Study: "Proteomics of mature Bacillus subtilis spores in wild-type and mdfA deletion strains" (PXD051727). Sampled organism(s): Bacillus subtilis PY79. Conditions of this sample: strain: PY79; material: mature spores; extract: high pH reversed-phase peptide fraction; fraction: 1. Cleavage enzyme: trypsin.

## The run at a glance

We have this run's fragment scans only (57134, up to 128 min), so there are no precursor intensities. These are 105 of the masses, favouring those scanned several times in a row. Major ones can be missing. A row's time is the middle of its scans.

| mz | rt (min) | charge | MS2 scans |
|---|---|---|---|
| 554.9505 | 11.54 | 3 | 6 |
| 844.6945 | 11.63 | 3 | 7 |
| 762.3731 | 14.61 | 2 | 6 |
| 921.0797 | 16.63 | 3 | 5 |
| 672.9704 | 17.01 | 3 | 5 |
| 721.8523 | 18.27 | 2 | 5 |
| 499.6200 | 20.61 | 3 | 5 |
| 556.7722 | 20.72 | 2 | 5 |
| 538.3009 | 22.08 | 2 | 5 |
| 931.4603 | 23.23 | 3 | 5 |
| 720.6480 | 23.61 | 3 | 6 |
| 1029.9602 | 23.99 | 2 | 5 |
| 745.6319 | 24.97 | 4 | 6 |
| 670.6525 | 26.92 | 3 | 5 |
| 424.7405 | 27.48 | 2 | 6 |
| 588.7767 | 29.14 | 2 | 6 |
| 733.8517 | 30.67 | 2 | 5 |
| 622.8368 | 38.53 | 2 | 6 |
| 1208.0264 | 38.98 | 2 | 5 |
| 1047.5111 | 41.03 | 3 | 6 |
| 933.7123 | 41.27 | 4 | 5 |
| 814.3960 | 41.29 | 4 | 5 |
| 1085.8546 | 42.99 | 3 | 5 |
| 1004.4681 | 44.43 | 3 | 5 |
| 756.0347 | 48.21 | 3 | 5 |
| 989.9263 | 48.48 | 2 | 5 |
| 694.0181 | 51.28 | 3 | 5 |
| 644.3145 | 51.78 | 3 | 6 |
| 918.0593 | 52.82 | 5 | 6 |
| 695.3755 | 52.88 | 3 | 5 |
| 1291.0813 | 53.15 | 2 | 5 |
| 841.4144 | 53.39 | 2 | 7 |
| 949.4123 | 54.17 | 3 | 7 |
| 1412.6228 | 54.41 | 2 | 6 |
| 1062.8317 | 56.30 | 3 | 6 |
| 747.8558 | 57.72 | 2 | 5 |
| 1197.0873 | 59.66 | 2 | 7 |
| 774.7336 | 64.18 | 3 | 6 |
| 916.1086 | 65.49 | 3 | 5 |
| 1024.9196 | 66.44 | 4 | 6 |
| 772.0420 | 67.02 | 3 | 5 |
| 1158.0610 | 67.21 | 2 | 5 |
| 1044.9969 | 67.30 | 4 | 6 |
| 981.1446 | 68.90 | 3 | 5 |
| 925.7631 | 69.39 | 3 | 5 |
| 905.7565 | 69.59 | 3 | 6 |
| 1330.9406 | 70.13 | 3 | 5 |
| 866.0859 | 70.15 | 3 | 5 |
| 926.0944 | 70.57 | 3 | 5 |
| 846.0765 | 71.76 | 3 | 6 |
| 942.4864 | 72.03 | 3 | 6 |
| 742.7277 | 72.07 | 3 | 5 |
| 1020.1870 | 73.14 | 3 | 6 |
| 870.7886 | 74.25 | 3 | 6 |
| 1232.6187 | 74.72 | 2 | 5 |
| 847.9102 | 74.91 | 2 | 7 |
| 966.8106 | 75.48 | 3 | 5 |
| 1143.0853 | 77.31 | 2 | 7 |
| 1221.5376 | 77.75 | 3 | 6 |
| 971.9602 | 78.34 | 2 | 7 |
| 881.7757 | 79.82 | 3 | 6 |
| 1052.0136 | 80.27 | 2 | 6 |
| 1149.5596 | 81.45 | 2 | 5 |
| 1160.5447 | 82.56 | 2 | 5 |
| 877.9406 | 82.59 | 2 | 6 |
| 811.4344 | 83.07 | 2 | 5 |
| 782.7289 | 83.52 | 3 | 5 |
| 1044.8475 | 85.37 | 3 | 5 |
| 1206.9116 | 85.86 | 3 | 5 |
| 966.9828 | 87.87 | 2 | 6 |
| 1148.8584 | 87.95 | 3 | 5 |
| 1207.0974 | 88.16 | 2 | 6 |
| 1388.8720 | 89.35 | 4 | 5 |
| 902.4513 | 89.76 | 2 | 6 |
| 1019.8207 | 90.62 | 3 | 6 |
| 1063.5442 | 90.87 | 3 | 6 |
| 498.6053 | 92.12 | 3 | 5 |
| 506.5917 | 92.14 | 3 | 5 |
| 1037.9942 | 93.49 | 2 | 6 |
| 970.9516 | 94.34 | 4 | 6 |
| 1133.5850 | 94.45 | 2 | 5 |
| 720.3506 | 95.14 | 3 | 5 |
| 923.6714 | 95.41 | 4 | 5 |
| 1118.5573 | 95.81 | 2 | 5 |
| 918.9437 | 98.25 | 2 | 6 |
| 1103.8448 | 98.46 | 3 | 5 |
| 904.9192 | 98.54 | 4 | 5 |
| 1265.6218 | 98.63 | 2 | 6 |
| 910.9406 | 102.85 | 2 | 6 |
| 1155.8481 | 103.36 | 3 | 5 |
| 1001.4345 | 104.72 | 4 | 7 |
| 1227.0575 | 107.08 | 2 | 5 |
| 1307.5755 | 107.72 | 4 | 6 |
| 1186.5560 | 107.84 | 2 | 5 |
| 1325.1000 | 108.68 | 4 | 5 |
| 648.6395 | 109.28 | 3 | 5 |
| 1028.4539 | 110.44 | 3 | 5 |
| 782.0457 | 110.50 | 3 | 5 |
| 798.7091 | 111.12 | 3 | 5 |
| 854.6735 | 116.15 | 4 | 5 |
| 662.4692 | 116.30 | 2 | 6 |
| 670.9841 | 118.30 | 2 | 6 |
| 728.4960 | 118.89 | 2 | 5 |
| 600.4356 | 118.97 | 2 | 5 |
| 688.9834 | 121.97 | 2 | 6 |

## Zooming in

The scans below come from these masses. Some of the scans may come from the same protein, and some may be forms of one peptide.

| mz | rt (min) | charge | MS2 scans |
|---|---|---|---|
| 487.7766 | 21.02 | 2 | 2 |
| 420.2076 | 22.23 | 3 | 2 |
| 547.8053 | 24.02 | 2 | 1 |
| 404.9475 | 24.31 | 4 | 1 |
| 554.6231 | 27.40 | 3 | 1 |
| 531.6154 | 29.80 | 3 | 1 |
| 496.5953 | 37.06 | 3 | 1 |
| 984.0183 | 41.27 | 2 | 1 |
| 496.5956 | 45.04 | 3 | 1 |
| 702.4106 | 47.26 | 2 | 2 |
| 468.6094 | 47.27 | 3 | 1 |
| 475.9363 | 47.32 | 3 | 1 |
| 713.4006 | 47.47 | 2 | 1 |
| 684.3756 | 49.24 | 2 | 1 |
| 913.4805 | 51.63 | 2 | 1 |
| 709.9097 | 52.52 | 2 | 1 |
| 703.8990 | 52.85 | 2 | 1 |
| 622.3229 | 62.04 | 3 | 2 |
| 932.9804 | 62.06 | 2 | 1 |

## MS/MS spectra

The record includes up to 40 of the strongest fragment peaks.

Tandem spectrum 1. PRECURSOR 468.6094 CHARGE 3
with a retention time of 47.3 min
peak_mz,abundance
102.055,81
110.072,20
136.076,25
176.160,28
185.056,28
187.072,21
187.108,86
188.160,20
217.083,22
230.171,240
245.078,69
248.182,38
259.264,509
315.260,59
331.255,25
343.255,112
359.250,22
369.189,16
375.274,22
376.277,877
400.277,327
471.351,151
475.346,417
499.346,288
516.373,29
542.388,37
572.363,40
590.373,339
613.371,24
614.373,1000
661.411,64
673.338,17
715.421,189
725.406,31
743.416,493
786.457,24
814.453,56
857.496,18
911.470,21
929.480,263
Annotated peaks: y1 +K[+229.1629] = 376.277, y2 +V = 475.346, y3 +D = 590.373, y4 +A = 661.411, b1 +[+229.1629]-L = 343.255, b2 +G = 400.277, b3 +V = 499.346, b4 +D = 614.373, b5 +E = 743.416, b6 +A = 814.453, b7 +D = 929.480, y1-NH3 = 359.250, y3-H2O = 572.363, b5-H2O = 725.406, b7-H2O = 911.470, a1 = 315.260, a3 = 471.351, a5 = 715.421, a6 = 786.457, internal AD = 187.072, internal DE-CO = 217.083, internal DE = 245.078, imm E = 102.055, whole tag = 230.171
Possible peptides:
#1 [+229.1629]-LGVDEADVK[+229.1629] (prob. 0.99)

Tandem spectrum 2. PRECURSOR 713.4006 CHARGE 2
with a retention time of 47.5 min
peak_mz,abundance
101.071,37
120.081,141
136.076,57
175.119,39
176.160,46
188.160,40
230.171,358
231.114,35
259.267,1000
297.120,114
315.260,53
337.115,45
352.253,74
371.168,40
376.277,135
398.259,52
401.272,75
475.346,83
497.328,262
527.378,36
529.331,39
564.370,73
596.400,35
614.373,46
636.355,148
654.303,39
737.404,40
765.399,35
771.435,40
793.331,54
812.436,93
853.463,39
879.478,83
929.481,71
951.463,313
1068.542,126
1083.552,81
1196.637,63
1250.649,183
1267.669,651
Against scan 1, the neutral mass is about 21.98 Da heavier. Shared peaks include scan 1's b4, y1 and y2. Shifted by that mass: that scan's b7 to 951.463.
Annotated peaks: y1 +K[+229.1629] = 376.277, y2 +V = 475.346, y5 +EAD[+21.9819] = 812.436, y8 +GVD = 1083.552, b4 = 614.373, b7 +EAD[+21.9819] = 951.463, a1 = 315.260, whole tag = 230.171
Possible peptides:
#1 [+229.1629]-LGVDEADVK[+229.1629] + a sodium ion in place of a proton (+21.982 Da) (site open) (prob. 0.90)

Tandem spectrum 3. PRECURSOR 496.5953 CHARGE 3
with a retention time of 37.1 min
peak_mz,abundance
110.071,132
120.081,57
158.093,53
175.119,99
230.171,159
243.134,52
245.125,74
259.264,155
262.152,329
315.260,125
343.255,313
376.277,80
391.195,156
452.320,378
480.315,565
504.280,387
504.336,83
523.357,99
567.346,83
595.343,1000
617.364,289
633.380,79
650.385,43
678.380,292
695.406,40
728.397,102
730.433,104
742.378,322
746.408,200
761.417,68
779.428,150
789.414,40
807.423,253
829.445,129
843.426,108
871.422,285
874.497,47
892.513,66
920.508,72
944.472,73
Annotated peaks: y1 +R = 175.119, y2 +S = 262.152, y3 +E = 391.195, y4 +L = 504.280, y5 +L = 617.364, y6 +E = 746.408, b1 +[+229.1629]-I = 343.255, b2 +H = 480.315, b3 +D = 595.343, b4 +M[+15.9949] = 742.378, b5 +E = 871.422, y1-NH3 = 158.093, y2-NH3 = 245.125, y6-H2O = 728.397, y7-CH4SO = 829.445, y8-CH4SO = 944.472, b4-CH4SO = 678.380, b5-CH4SO = 807.423, b6-CH4SO = 920.508, a1 = 315.260, a2 = 452.320, a3 = 567.346, a5 = 843.426, internal EL = 243.134, imm H = 110.071, whole tag = 230.171
Possible peptides:
#1 [+229.1629]-IHDM[+15.9949]ELLESR (prob. 0.99)

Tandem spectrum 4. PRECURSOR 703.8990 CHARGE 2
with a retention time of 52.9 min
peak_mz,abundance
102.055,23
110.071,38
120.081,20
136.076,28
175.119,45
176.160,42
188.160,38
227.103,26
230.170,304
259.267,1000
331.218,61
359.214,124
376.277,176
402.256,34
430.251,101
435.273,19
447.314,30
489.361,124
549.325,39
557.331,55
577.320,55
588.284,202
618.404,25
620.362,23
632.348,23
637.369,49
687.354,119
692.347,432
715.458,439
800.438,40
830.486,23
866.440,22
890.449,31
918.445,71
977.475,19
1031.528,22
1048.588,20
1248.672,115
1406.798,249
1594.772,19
Annotated peaks: y1 +K[+229.1629] = 376.277, y2 +I = 489.361, y3 +E = 618.404, y4 +P = 715.458, y5 +D = 830.486, y7 +AF = 1048.588, b1 +[+229.1629]-E = 359.214, b2 +A = 430.251, b3 +F = 577.320, b4 +D = 692.347, b6 +PE = 918.445, b7 +I = 1031.528, a1 = 331.218, a2 = 402.256, a3 = 549.325, a6 = 890.449, parent = 1406.798, internal PE = 227.103, imm E = 102.055, imm F = 120.081, whole tag = 230.170
Possible peptides:
#1 [+229.1629]-EAFDPEIK[+229.1629] (prob. 0.99)

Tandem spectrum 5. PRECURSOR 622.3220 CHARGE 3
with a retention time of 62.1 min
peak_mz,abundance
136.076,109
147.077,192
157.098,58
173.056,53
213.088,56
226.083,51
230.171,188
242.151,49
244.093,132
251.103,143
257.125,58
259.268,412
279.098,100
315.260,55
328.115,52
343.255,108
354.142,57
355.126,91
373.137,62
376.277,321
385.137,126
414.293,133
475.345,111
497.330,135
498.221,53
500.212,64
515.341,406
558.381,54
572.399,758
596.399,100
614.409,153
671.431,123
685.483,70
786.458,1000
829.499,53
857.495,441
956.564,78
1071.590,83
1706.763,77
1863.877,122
Annotated peaks: y1 +Q = 147.077, b1 +[+229.1629]-I = 343.255, b2 +A = 414.293, b3 +T = 515.341, b4 +V = 614.409, b5 +G = 671.431, b6 +D = 786.458, b7 +A = 857.495, b8 +V = 956.564, b9 +N[+0.9840] = 1071.590, y2-H2O = 257.125, y3-NH3 = 373.137, y4-H2O = 500.212, b3-H2O = 497.330, b4-H2O = 596.399, a1 = 315.260, a7 = 829.499, internal VG = 157.098, internal GD = 173.056, internal IQ = 242.151, internal QN[+0.9840] = 244.093, internal N[+0.9840]Y-CO = 251.103, internal N[+0.9840]Y = 279.098, imm Y = 136.076, whole tag = 230.171
Possible peptides:
#1 [+229.1629]-IATVGDAVN[+0.9840]YIQN[+0.9840]QQ (prob. 0.85)
#2 [+229.1629]-IATVGDAVN[+0.9840]YIQNQ[+0.9840]Q (prob. 0.05)
These differ only in where the modification sits.

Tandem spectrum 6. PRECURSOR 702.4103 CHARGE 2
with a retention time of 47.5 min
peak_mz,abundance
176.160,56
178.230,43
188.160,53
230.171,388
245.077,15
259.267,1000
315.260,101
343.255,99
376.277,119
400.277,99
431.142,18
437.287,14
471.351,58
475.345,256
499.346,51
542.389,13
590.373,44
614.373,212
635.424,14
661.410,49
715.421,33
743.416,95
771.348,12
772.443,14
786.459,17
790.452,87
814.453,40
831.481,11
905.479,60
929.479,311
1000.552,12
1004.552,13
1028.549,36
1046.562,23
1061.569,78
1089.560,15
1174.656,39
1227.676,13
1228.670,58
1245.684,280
The same neutral mass as scan 1, in a different charge state and at about the same time. The peaks in common include that scan's b4, b5, b6, b7, y1, y2, y3 and y4.
Annotated peaks: y1 +K[+229.1629] = 376.277, y2 +V = 475.345, y3 +D = 590.373, y4 +A = 661.410, y5 +E = 790.452, y6 +D = 905.479, y7 +V = 1004.552, y8 +G = 1061.569, b1 +[+229.1629]-L = 343.255, b2 +G = 400.277, b3 +V = 499.346, b4 +D = 614.373, b5 +E = 743.416, b6 +A = 814.453, b7 +D = 929.479, b8 +V = 1028.549, y5-H2O = 772.443, a1 = 315.260, a3 = 471.351, a5 = 715.421, a6 = 786.459, a8 = 1000.552, internal DE = 245.077, internal DEAD = 431.142, whole tag = 230.171
Possible peptides:
#1 [+229.1629]-LGVDEADVK[+229.1629] (prob. 0.99)

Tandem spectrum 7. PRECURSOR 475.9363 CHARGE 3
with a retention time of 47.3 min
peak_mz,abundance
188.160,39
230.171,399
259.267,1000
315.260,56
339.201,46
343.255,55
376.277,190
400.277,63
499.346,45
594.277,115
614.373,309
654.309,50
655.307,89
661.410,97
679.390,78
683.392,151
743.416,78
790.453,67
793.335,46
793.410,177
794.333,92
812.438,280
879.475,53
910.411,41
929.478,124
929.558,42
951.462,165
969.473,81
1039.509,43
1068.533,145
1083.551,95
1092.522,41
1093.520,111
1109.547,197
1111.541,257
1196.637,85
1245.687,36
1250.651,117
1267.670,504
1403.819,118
Same neutral mass as scan 2, in a different charge state and at about the same time. A modification may sit on another residue here, which would move the fragments between the two sites. The peaks in common include scan 2's b4, b7, y1, y5 and y8.
Annotated peaks: y1 +K[+229.1629] = 376.277, y4 +ADV = 661.410, y5 +E[+21.9819] = 812.438, y8 +GVD = 1083.551, b1 +[+229.1629]-L = 343.255, b2 +G = 400.277, b3 +V = 499.346, b4 +D = 614.373, b7 +E[+21.9819]AD = 951.462, a1 = 315.260, whole tag = 230.171
Possible peptides:
#1 [+229.1629]-LGVDEADVK[+229.1629] with a sodium ion in place of a proton (+21.982 Da) (unlocalised) (prob. 0.90)

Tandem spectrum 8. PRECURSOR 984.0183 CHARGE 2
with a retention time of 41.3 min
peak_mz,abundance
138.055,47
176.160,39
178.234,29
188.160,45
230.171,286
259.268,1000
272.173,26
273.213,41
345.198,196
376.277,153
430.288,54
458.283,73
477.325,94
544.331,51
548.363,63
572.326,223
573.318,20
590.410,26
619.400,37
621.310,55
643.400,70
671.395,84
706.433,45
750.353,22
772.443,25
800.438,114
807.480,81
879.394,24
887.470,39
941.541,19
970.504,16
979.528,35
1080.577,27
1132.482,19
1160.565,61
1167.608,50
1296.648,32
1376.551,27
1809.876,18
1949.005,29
Annotated peaks: y1 +K[+229.1629] = 376.277, y2 +T = 477.325, y3 +A = 548.363, y4 +A = 619.400, y5 +S = 706.433, y6 +T = 807.480, y8 +GD = 979.528, y9 +T = 1080.577, y10 +S = 1167.608, y11 +E = 1296.648, b1 +[+229.1629]-D = 345.198, b2 +L = 458.283, b3 +N = 572.326, b4 +V = 671.395, b5 +E = 800.438, b6 +S = 887.470, b9 +TGD = 1160.565, b7-H2O = 970.504, a2 = 430.288, a3 = 544.331, a4 = 643.400, a5 = 772.443, whole tag = 230.171
Possible peptides:
#1 [+229.1629]-DLNVESTGDTSAATK[+229.1629] (prob. 0.99)
Further peaks fit a co-eluting peptide: [+229.1629]-FEDEEHDEDTIK[+229.1629] [z=2] - y3 = 590.410, b3 = 621.310, b4 = 750.353, b5 = 879.394

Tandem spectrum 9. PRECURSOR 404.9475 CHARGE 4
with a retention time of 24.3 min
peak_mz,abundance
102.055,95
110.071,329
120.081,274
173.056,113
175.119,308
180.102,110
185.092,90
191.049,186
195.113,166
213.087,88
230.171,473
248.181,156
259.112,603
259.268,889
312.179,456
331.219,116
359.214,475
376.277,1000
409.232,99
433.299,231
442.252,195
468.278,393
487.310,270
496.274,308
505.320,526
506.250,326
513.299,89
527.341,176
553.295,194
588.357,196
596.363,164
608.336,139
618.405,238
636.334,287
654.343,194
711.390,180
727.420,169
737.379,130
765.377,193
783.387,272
Annotated peaks: y1 +R = 175.119, y2 +H = 312.179, b1 +[+229.1629]-E = 359.214, b2 +H = 496.274, b3 +G = 553.295, b4 +T = 654.343, b5 +E = 783.387, b4-H2O = 636.334, b5-H2O = 765.377, a1 = 331.219, a2 = 468.278, imm E = 102.055, imm H = 110.071, imm F = 120.081, whole tag = 230.171
Possible peptides:
#1 [+229.1629]-EHGTEFLM[+15.9949]DHR (prob. 0.99)

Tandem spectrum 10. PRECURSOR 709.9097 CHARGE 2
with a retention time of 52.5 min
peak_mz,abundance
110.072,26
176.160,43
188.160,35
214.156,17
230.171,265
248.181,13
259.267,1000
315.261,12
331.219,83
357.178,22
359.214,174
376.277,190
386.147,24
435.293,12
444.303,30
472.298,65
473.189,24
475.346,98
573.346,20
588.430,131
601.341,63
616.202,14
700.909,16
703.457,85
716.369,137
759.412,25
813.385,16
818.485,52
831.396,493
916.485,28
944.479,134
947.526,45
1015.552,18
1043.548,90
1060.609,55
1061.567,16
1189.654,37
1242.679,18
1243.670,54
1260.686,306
Annotated peaks: y1 +K[+229.1629] = 376.277, y2 +V = 475.346, y3 +I = 588.430, y4 +D = 703.457, y5 +D = 818.485, y6 +E = 947.526, y7 +L = 1060.609, b1 +[+229.1629]-E = 359.214, b2 +L = 472.298, b3 +E = 601.341, b4 +D = 716.369, b5 +D = 831.396, b6 +I = 944.479, b7 +V = 1043.548, b5-H2O = 813.385, a1 = 331.219, a2 = 444.303, a3 = 573.346, a6 = 916.485, a7 = 1015.552, parent-H2O(2+) = 700.909, internal LEDD = 473.189, whole tag = 230.171
Possible peptides:
#1 [+229.1629]-ELEDDIVK[+229.1629] (prob. 0.99)

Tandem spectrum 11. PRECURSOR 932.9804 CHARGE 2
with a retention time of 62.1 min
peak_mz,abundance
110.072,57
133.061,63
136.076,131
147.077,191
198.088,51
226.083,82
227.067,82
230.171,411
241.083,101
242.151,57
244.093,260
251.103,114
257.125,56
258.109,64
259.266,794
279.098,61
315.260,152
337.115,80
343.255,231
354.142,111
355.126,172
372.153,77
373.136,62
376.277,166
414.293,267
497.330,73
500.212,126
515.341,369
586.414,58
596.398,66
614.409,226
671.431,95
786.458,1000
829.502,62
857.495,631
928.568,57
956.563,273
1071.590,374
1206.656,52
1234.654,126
The same neutral mass as scan 5, in a different charge state and at about the same time. Shared peaks include that scan's b3, b4, b5, b6, b7, b8, b9 and y1.
Annotated peaks: y1 +Q = 147.077, b1 +[+229.1629]-I = 343.255, b2 +A = 414.293, b3 +T = 515.341, b4 +V = 614.409, b5 +G = 671.431, b6 +D = 786.458, b7 +A = 857.495, b8 +V = 956.563, b9 +N[+0.9840] = 1071.590, b10 +Y = 1234.654, y2-H2O = 257.125, y2-NH3 = 258.109, y3-H2O = 372.153, y3-NH3 = 373.136, y4-H2O = 500.212, b3-H2O = 497.330, b4-H2O = 596.398, a1 = 315.260, a4 = 586.414, a7 = 829.502, a8 = 928.568, a10 = 1206.656, internal IQ = 242.151, internal QN[+0.9840] = 244.093, internal N[+0.9840]Y-CO = 251.103, internal N[+0.9840]Y = 279.098, imm Y = 136.076, whole tag = 230.171
Possible peptides:
#1 [+229.1629]-IATVGDAVN[+0.9840]YIQN[+0.9840]QQ (prob. 0.50)
#2 [+229.1629]-IATVGDAVN[+0.9840]YIQNQQ as its M+1 isotope (prob. 0.35)
#3 [+229.1629]-IATVGDAVN[+0.9840]YIQ[+0.9840]NQQ (prob. 0.05)

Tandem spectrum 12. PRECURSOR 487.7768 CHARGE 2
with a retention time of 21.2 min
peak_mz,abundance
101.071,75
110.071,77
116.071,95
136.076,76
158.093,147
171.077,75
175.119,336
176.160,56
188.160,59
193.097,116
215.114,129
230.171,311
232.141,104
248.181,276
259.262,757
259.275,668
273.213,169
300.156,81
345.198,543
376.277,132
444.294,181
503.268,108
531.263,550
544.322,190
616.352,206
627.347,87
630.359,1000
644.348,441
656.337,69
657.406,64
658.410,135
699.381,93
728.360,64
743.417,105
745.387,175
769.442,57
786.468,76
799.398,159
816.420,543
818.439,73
Annotated peaks: y1 +R = 175.119, y2 +G = 232.141, y4 +IV = 444.294, y6 +GE = 630.359, b1 +[+229.1629]-N[+0.9840] = 345.198, b3 +GE = 531.263, b4 +I = 644.348, b5 +V = 743.417, y1-NH3 = 158.093, y2-NH3 = 215.114, a3 = 503.268, a4 = 616.352, internal GEI = 300.156, whole tag = 230.171
Possible peptides:
#1 [+229.1629]-N[+0.9840]GEIVGR (prob. 0.98)

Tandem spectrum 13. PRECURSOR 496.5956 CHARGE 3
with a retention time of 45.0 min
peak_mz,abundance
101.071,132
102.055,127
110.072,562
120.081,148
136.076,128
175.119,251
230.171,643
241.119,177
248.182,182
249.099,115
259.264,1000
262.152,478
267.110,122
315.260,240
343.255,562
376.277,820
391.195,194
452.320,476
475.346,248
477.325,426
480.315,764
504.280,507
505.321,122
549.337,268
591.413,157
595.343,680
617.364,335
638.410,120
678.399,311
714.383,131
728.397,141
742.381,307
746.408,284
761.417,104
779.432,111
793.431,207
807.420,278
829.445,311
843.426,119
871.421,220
The same precursor as scan 3, but 8 min later. Shared peaks include that scan's b4, b5, y1, y2, y3, y4, y5 and y6.
Annotated peaks: y1 +R = 175.119, y2 +S = 262.152, y3 +E = 391.195, y4 +L = 504.280, y5 +L = 617.364, y6 +E = 746.408, b1 +[+229.1629]-I = 343.255, b2 +H = 480.315, b3 +D = 595.343, b4 +M[+15.9949] = 742.381, b5 +E = 871.421, y6-H2O = 728.397, y7-CH4SO = 829.445, b5-CH4SO = 807.420, a1 = 315.260, a2 = 452.320, a4 = 714.383, a5 = 843.426, imm E = 102.055, imm H = 110.072, whole tag = 230.171
Possible peptides:
#1 [+229.1629]-IHDM[+15.9949]ELLESR (prob. 0.99)

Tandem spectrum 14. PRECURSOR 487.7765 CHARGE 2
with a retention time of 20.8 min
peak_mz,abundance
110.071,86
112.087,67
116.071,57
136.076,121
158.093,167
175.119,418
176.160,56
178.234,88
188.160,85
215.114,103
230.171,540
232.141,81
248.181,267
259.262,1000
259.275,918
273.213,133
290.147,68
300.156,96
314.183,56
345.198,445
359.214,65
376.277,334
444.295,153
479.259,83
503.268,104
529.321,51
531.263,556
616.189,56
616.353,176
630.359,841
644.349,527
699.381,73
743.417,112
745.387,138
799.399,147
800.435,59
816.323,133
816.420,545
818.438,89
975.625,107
The same precursor as scan 12 and at about the same time. The peaks in common include that scan's b1, b3, b4, b5, y1, y2, y4 and y6.
Annotated peaks: y1 +R = 175.119, y2 +G = 232.141, y4 +IV = 444.295, y6 +GE = 630.359, b1 +[+229.1629]-N[+0.9840] = 345.198, b3 +GE = 531.263, b4 +I = 644.349, b5 +V = 743.417, b6 +G = 800.435, y1-NH3 = 158.093, y2-NH3 = 215.114, y3-NH3 = 314.183, a3 = 503.268, a4 = 616.353, internal GEI = 300.156, imm R-NH3 = 112.087, whole tag = 230.171
Possible peptides:
#1 [+229.1629]-N[+0.9840]GEIVGR (prob. 0.99)

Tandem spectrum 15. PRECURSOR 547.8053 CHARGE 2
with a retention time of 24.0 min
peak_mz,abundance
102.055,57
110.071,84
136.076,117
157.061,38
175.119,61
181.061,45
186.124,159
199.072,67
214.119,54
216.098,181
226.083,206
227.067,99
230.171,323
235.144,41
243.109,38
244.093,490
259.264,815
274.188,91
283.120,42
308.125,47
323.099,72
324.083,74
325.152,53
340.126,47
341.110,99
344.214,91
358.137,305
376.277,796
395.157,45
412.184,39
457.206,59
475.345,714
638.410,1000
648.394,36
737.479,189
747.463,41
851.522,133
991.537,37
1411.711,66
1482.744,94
Annotated peaks: no assignments
Possible peptides: no reliable match

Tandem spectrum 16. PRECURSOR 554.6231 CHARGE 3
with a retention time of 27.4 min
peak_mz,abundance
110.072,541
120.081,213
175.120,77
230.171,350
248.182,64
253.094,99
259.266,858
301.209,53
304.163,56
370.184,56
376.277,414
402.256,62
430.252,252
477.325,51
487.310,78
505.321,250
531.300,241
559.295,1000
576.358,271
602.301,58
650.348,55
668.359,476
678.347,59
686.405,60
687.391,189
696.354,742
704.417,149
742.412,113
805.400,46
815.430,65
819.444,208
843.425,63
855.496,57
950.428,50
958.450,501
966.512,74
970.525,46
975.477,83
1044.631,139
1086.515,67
Annotated peaks: y1 +K[+229.1629] = 376.277, y2 +E = 505.321, y3 +A = 576.358, y4 +Q = 704.417, y5 +D = 819.444, y6 +F = 966.512, b1 +[+229.1629]-A = 301.209, b2 +E = 430.252, b3 +E = 559.295, b4 +H = 696.354, b5 +F = 843.425, b6 +D = 958.450, b7 +Q = 1086.515, y2-H2O = 487.310, y4-H2O = 686.405, y4-NH3 = 687.391, b4-H2O = 678.347, a2 = 402.256, a3 = 531.300, a4 = 668.359, a5 = 815.430, imm H = 110.072, imm F = 120.081, whole tag = 230.171
Possible peptides:
#1 [+229.1629]-AEEHFDQAEK[+229.1629] (prob. 0.99)

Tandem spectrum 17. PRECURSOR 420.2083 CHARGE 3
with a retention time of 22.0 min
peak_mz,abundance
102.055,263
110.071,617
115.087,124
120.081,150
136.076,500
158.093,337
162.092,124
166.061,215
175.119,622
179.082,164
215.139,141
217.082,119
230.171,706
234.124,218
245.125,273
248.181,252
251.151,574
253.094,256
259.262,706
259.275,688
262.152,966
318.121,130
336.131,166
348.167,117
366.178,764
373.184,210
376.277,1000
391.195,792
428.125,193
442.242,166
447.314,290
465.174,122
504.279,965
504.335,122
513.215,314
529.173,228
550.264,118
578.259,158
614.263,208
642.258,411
Against scan 3, the neutral mass is about 229.16 Da lighter. Recurring here: that scan's y1, y2, y3 and y4. Shifted by that mass: scan 3's b2 to 251.151, b3 to 366.178, b4 to 513.215, b5 to 642.258.
Annotated peaks: y1 +R = 175.119, y2 +S = 262.152, y3 +E = 391.195, y4 +L = 504.279, b2 +IH = 251.151, b3 +D = 366.178, b4 +M[+15.9949] = 513.215, b5 +E = 642.258, y1-NH3 = 158.093, y2-NH3 = 245.125, y3-H2O = 373.184, b3-H2O = 348.167, b5-CH4SO = 578.259, a5 = 614.263, internal ES = 217.082, internal HD = 253.094, internal HDM[+15.9949]E = 529.173, imm E = 102.055, imm H = 110.071
Possible peptides:
#1 IHDM[+15.9949]ELLESR (prob. 0.99)

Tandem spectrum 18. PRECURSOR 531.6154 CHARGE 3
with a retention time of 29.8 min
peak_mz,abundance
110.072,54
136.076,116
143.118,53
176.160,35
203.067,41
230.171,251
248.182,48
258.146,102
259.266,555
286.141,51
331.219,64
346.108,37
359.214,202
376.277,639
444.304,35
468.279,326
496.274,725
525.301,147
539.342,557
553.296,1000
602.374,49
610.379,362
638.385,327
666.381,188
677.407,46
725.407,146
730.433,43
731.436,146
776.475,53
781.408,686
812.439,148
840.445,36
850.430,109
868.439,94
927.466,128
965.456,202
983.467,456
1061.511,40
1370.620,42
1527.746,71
Annotated peaks: y1 +K[+229.1629] = 376.277, y2 +Y = 539.342, y3 +A = 610.379, y4 +D = 725.407, y5 +S = 812.439, y6 +D = 927.466, b1 +[+229.1629]-E = 359.214, b2 +H = 496.274, b3 +G = 553.296, b4 +L = 666.381, b5 +D = 781.408, b6 +S = 868.439, b7 +D = 983.467, b6-H2O = 850.430, b7-H2O = 965.456, a1 = 331.219, a2 = 468.279, a3 = 525.301, a4 = 638.385, a6 = 840.445, internal DS = 203.067, internal GLD = 286.141, imm H = 110.072, imm Y = 136.076, whole tag = 230.171
Possible peptides:
#1 [+229.1629]-EHGLDSDAYK[+229.1629] (prob. 0.99)

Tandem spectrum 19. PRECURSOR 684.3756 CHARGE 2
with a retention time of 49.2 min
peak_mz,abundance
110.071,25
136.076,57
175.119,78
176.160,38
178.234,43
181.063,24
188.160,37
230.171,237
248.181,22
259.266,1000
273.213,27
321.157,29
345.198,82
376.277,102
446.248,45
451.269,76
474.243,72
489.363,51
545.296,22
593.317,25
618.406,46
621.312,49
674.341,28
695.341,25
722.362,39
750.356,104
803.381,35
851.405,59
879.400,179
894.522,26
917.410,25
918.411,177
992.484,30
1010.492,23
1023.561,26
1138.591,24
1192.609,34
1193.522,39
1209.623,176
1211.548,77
Annotated peaks: y1 +K[+229.1629] = 376.277, y2 +I = 489.363, y3 +E = 618.406, y5 +FE = 894.522, b2 +[+229.1629]-ED = 474.243, b3 +F = 621.312, b4 +E = 750.356, b5 +E = 879.400, b6 +I = 992.484, a2 = 446.248, a3 = 593.317, a4 = 722.362, a5 = 851.405, whole tag = 230.171
Possible peptides:
#1 [+229.1629]-EDFEEIK[+229.1629] (prob. 0.75)
#2 [+229.1629]-DEFEEIK[+229.1629] (prob. 0.20)
The order of two neighbouring residues is in doubt.
Further peaks fit a co-eluting peptide: [+229.1629]-WEEEDIYR [z=2] - y1 = 175.119, y3 = 451.269, b2 = 545.296, b3 = 674.341, y5 = 695.341, b4 = 803.381, b5 = 918.411

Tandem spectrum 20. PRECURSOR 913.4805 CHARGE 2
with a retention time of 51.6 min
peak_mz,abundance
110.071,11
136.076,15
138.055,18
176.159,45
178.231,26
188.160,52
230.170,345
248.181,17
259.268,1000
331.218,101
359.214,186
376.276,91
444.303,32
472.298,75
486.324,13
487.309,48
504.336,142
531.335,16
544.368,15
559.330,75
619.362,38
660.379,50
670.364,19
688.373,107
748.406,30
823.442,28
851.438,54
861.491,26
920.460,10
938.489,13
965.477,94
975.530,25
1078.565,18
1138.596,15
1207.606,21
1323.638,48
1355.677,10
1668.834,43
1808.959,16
Annotated peaks: y1 +K[+229.1629] = 376.276, y2 +Q = 504.336, y3 +D = 619.362, y4 +E = 748.406, y5 +L = 861.491, y6 +N = 975.530, y7 +Y = 1138.596, b1 +[+229.1629]-E = 359.214, b2 +L = 472.298, b3 +S = 559.330, b4 +E = 688.373, b5 +Y = 851.438, b6 +N = 965.477, b7 +L = 1078.565, b8 +E = 1207.606, y2-H2O = 486.324, y2-NH3 = 487.309, b4-H2O = 670.364, a1 = 331.218, a2 = 444.303, a3 = 531.335, a4 = 660.379, a5 = 823.442, imm Y = 136.076, whole tag = 230.170
Possible peptides:
#1 [+229.1629]-ELSEYNLEDQK[+229.1629] (prob. 0.99)

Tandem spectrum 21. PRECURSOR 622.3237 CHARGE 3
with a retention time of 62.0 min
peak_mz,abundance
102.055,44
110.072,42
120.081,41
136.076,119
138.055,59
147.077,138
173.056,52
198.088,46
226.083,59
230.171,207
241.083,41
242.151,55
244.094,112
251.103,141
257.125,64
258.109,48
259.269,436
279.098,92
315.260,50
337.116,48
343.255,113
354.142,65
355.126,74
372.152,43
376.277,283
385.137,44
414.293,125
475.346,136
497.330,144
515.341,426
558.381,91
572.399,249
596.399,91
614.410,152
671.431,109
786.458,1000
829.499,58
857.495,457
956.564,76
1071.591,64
Annotated peaks: y1 +Q = 147.077, b1 +[+229.1629]-I = 343.255, b2 +A = 414.293, b3 +T = 515.341, b4 +V = 614.410, b5 +G = 671.431, b6 +D = 786.458, b7 +A = 857.495, b8 +V = 956.564, b9 +N[+0.9840] = 1071.591, y2-H2O = 257.125, y2-NH3 = 258.109, y3-NH3 = 372.152, b3-H2O = 497.330, b4-H2O = 596.399, a1 = 315.260, a7 = 829.499, internal GD = 173.056, internal IQ = 242.151, internal GDA = 244.094, internal N[+0.9840]Y-CO = 251.103, internal N[+0.9840]Y = 279.098, imm Y = 136.076, whole tag = 230.171
Possible peptides:
#1 [+229.1629]-IATVGDAVN[+0.9840]YIQNQQ as its M+1 isotope (prob. 0.65)
#2 [+229.1629]-IATVGDAVN[+0.9840]YIQ[+0.9840]NQQ (prob. 0.15)
#3 [+229.1629]-IATVGDAVN[+0.9840]YIQN[+0.9840]QQ (prob. 0.10)

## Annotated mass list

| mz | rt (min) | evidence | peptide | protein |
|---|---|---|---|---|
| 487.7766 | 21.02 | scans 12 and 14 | [+229.1629]-N[+0.9840]GEIVGR | bsaA |
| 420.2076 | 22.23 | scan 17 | IHDM[+15.9949]ELLESR | asnS |
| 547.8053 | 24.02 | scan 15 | no label | - |
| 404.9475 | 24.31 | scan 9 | [+229.1629]-EHGTEFLM[+15.9949]DHR | asnS |
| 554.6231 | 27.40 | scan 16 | [+229.1629]-AEEHFDQAEK[+229.1629] | Transcriptional regulator TrmB family (A0AAP1E3H9) |
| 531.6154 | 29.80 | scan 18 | [+229.1629]-EHGLDSDAYK[+229.1629] | asnS |
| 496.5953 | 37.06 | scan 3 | [+229.1629]-IHDM[+15.9949]ELLESR | asnS |
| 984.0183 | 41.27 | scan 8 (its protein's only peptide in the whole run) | [+229.1629]-DLNVESTGDTSAATK[+229.1629] | rplR (rests on one peptide) |
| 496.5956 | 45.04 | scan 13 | [+229.1629]-IHDM[+15.9949]ELLESR | asnS |
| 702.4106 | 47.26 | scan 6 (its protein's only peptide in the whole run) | [+229.1629]-LGVDEADVK[+229.1629] | acpA (rests on one peptide) |
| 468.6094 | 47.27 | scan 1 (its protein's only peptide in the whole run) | [+229.1629]-LGVDEADVK[+229.1629] | acpA (rests on one peptide) |
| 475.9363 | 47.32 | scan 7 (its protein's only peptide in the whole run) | [+229.1629]-LGVDEADVK[+229.1629] plus a sodium ion in place of a proton (+21.982 Da), site not determined | acpA (rests on one peptide) |
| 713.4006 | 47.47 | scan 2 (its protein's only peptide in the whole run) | [+229.1629]-LGVDEADVK[+229.1629] with a sodium ion in place of a proton (+21.982 Da) (unlocalised) | acpA (rests on one peptide) |
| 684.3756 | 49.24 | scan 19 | [+229.1629]-EDFEEIK[+229.1629] (uncertain) | Transcriptional regulator TrmB family (A0AAP1E3H9), if the peptide is right |
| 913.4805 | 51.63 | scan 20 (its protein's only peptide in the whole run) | [+229.1629]-ELSEYNLEDQK[+229.1629] | moaC (rests on one peptide) |
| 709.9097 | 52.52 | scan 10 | [+229.1629]-ELEDDIVK[+229.1629] | bsaA |
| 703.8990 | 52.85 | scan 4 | [+229.1629]-EAFDPEIK[+229.1629] | iolD |
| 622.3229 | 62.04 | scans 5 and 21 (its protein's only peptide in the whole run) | [+229.1629]-IATVGDAVN[+0.9840]YIQN[+0.9840]QQ (site uncertain) | acpA (rests on one peptide) |
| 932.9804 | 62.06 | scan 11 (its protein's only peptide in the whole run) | [+229.1629]-IATVGDAVN[+0.9840]YIQN[+0.9840]QQ (modification uncertain) | acpA (rests on one peptide) |

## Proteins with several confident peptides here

- Scans 1, 2, 5, 6, 7, 11 and 21: 2 peptides of Acyl carrier protein (acpA, P80643). These scans cover residues 16-24 and 63-77 of its 77 residues.
- Scans 3, 9, 13, 17 and 18: 3 peptides of Asparagine--tRNA ligase (asnS, P39772). These scans cover residues 107-117, 361-370 and 373-382 of its 430 residues.
- Scans 10, 12 and 14: 2 peptides of Glutathione peroxidase homolog BsaA (bsaA, P52035). These scans cover residues 134-140 and 149-156 of its 160 residues.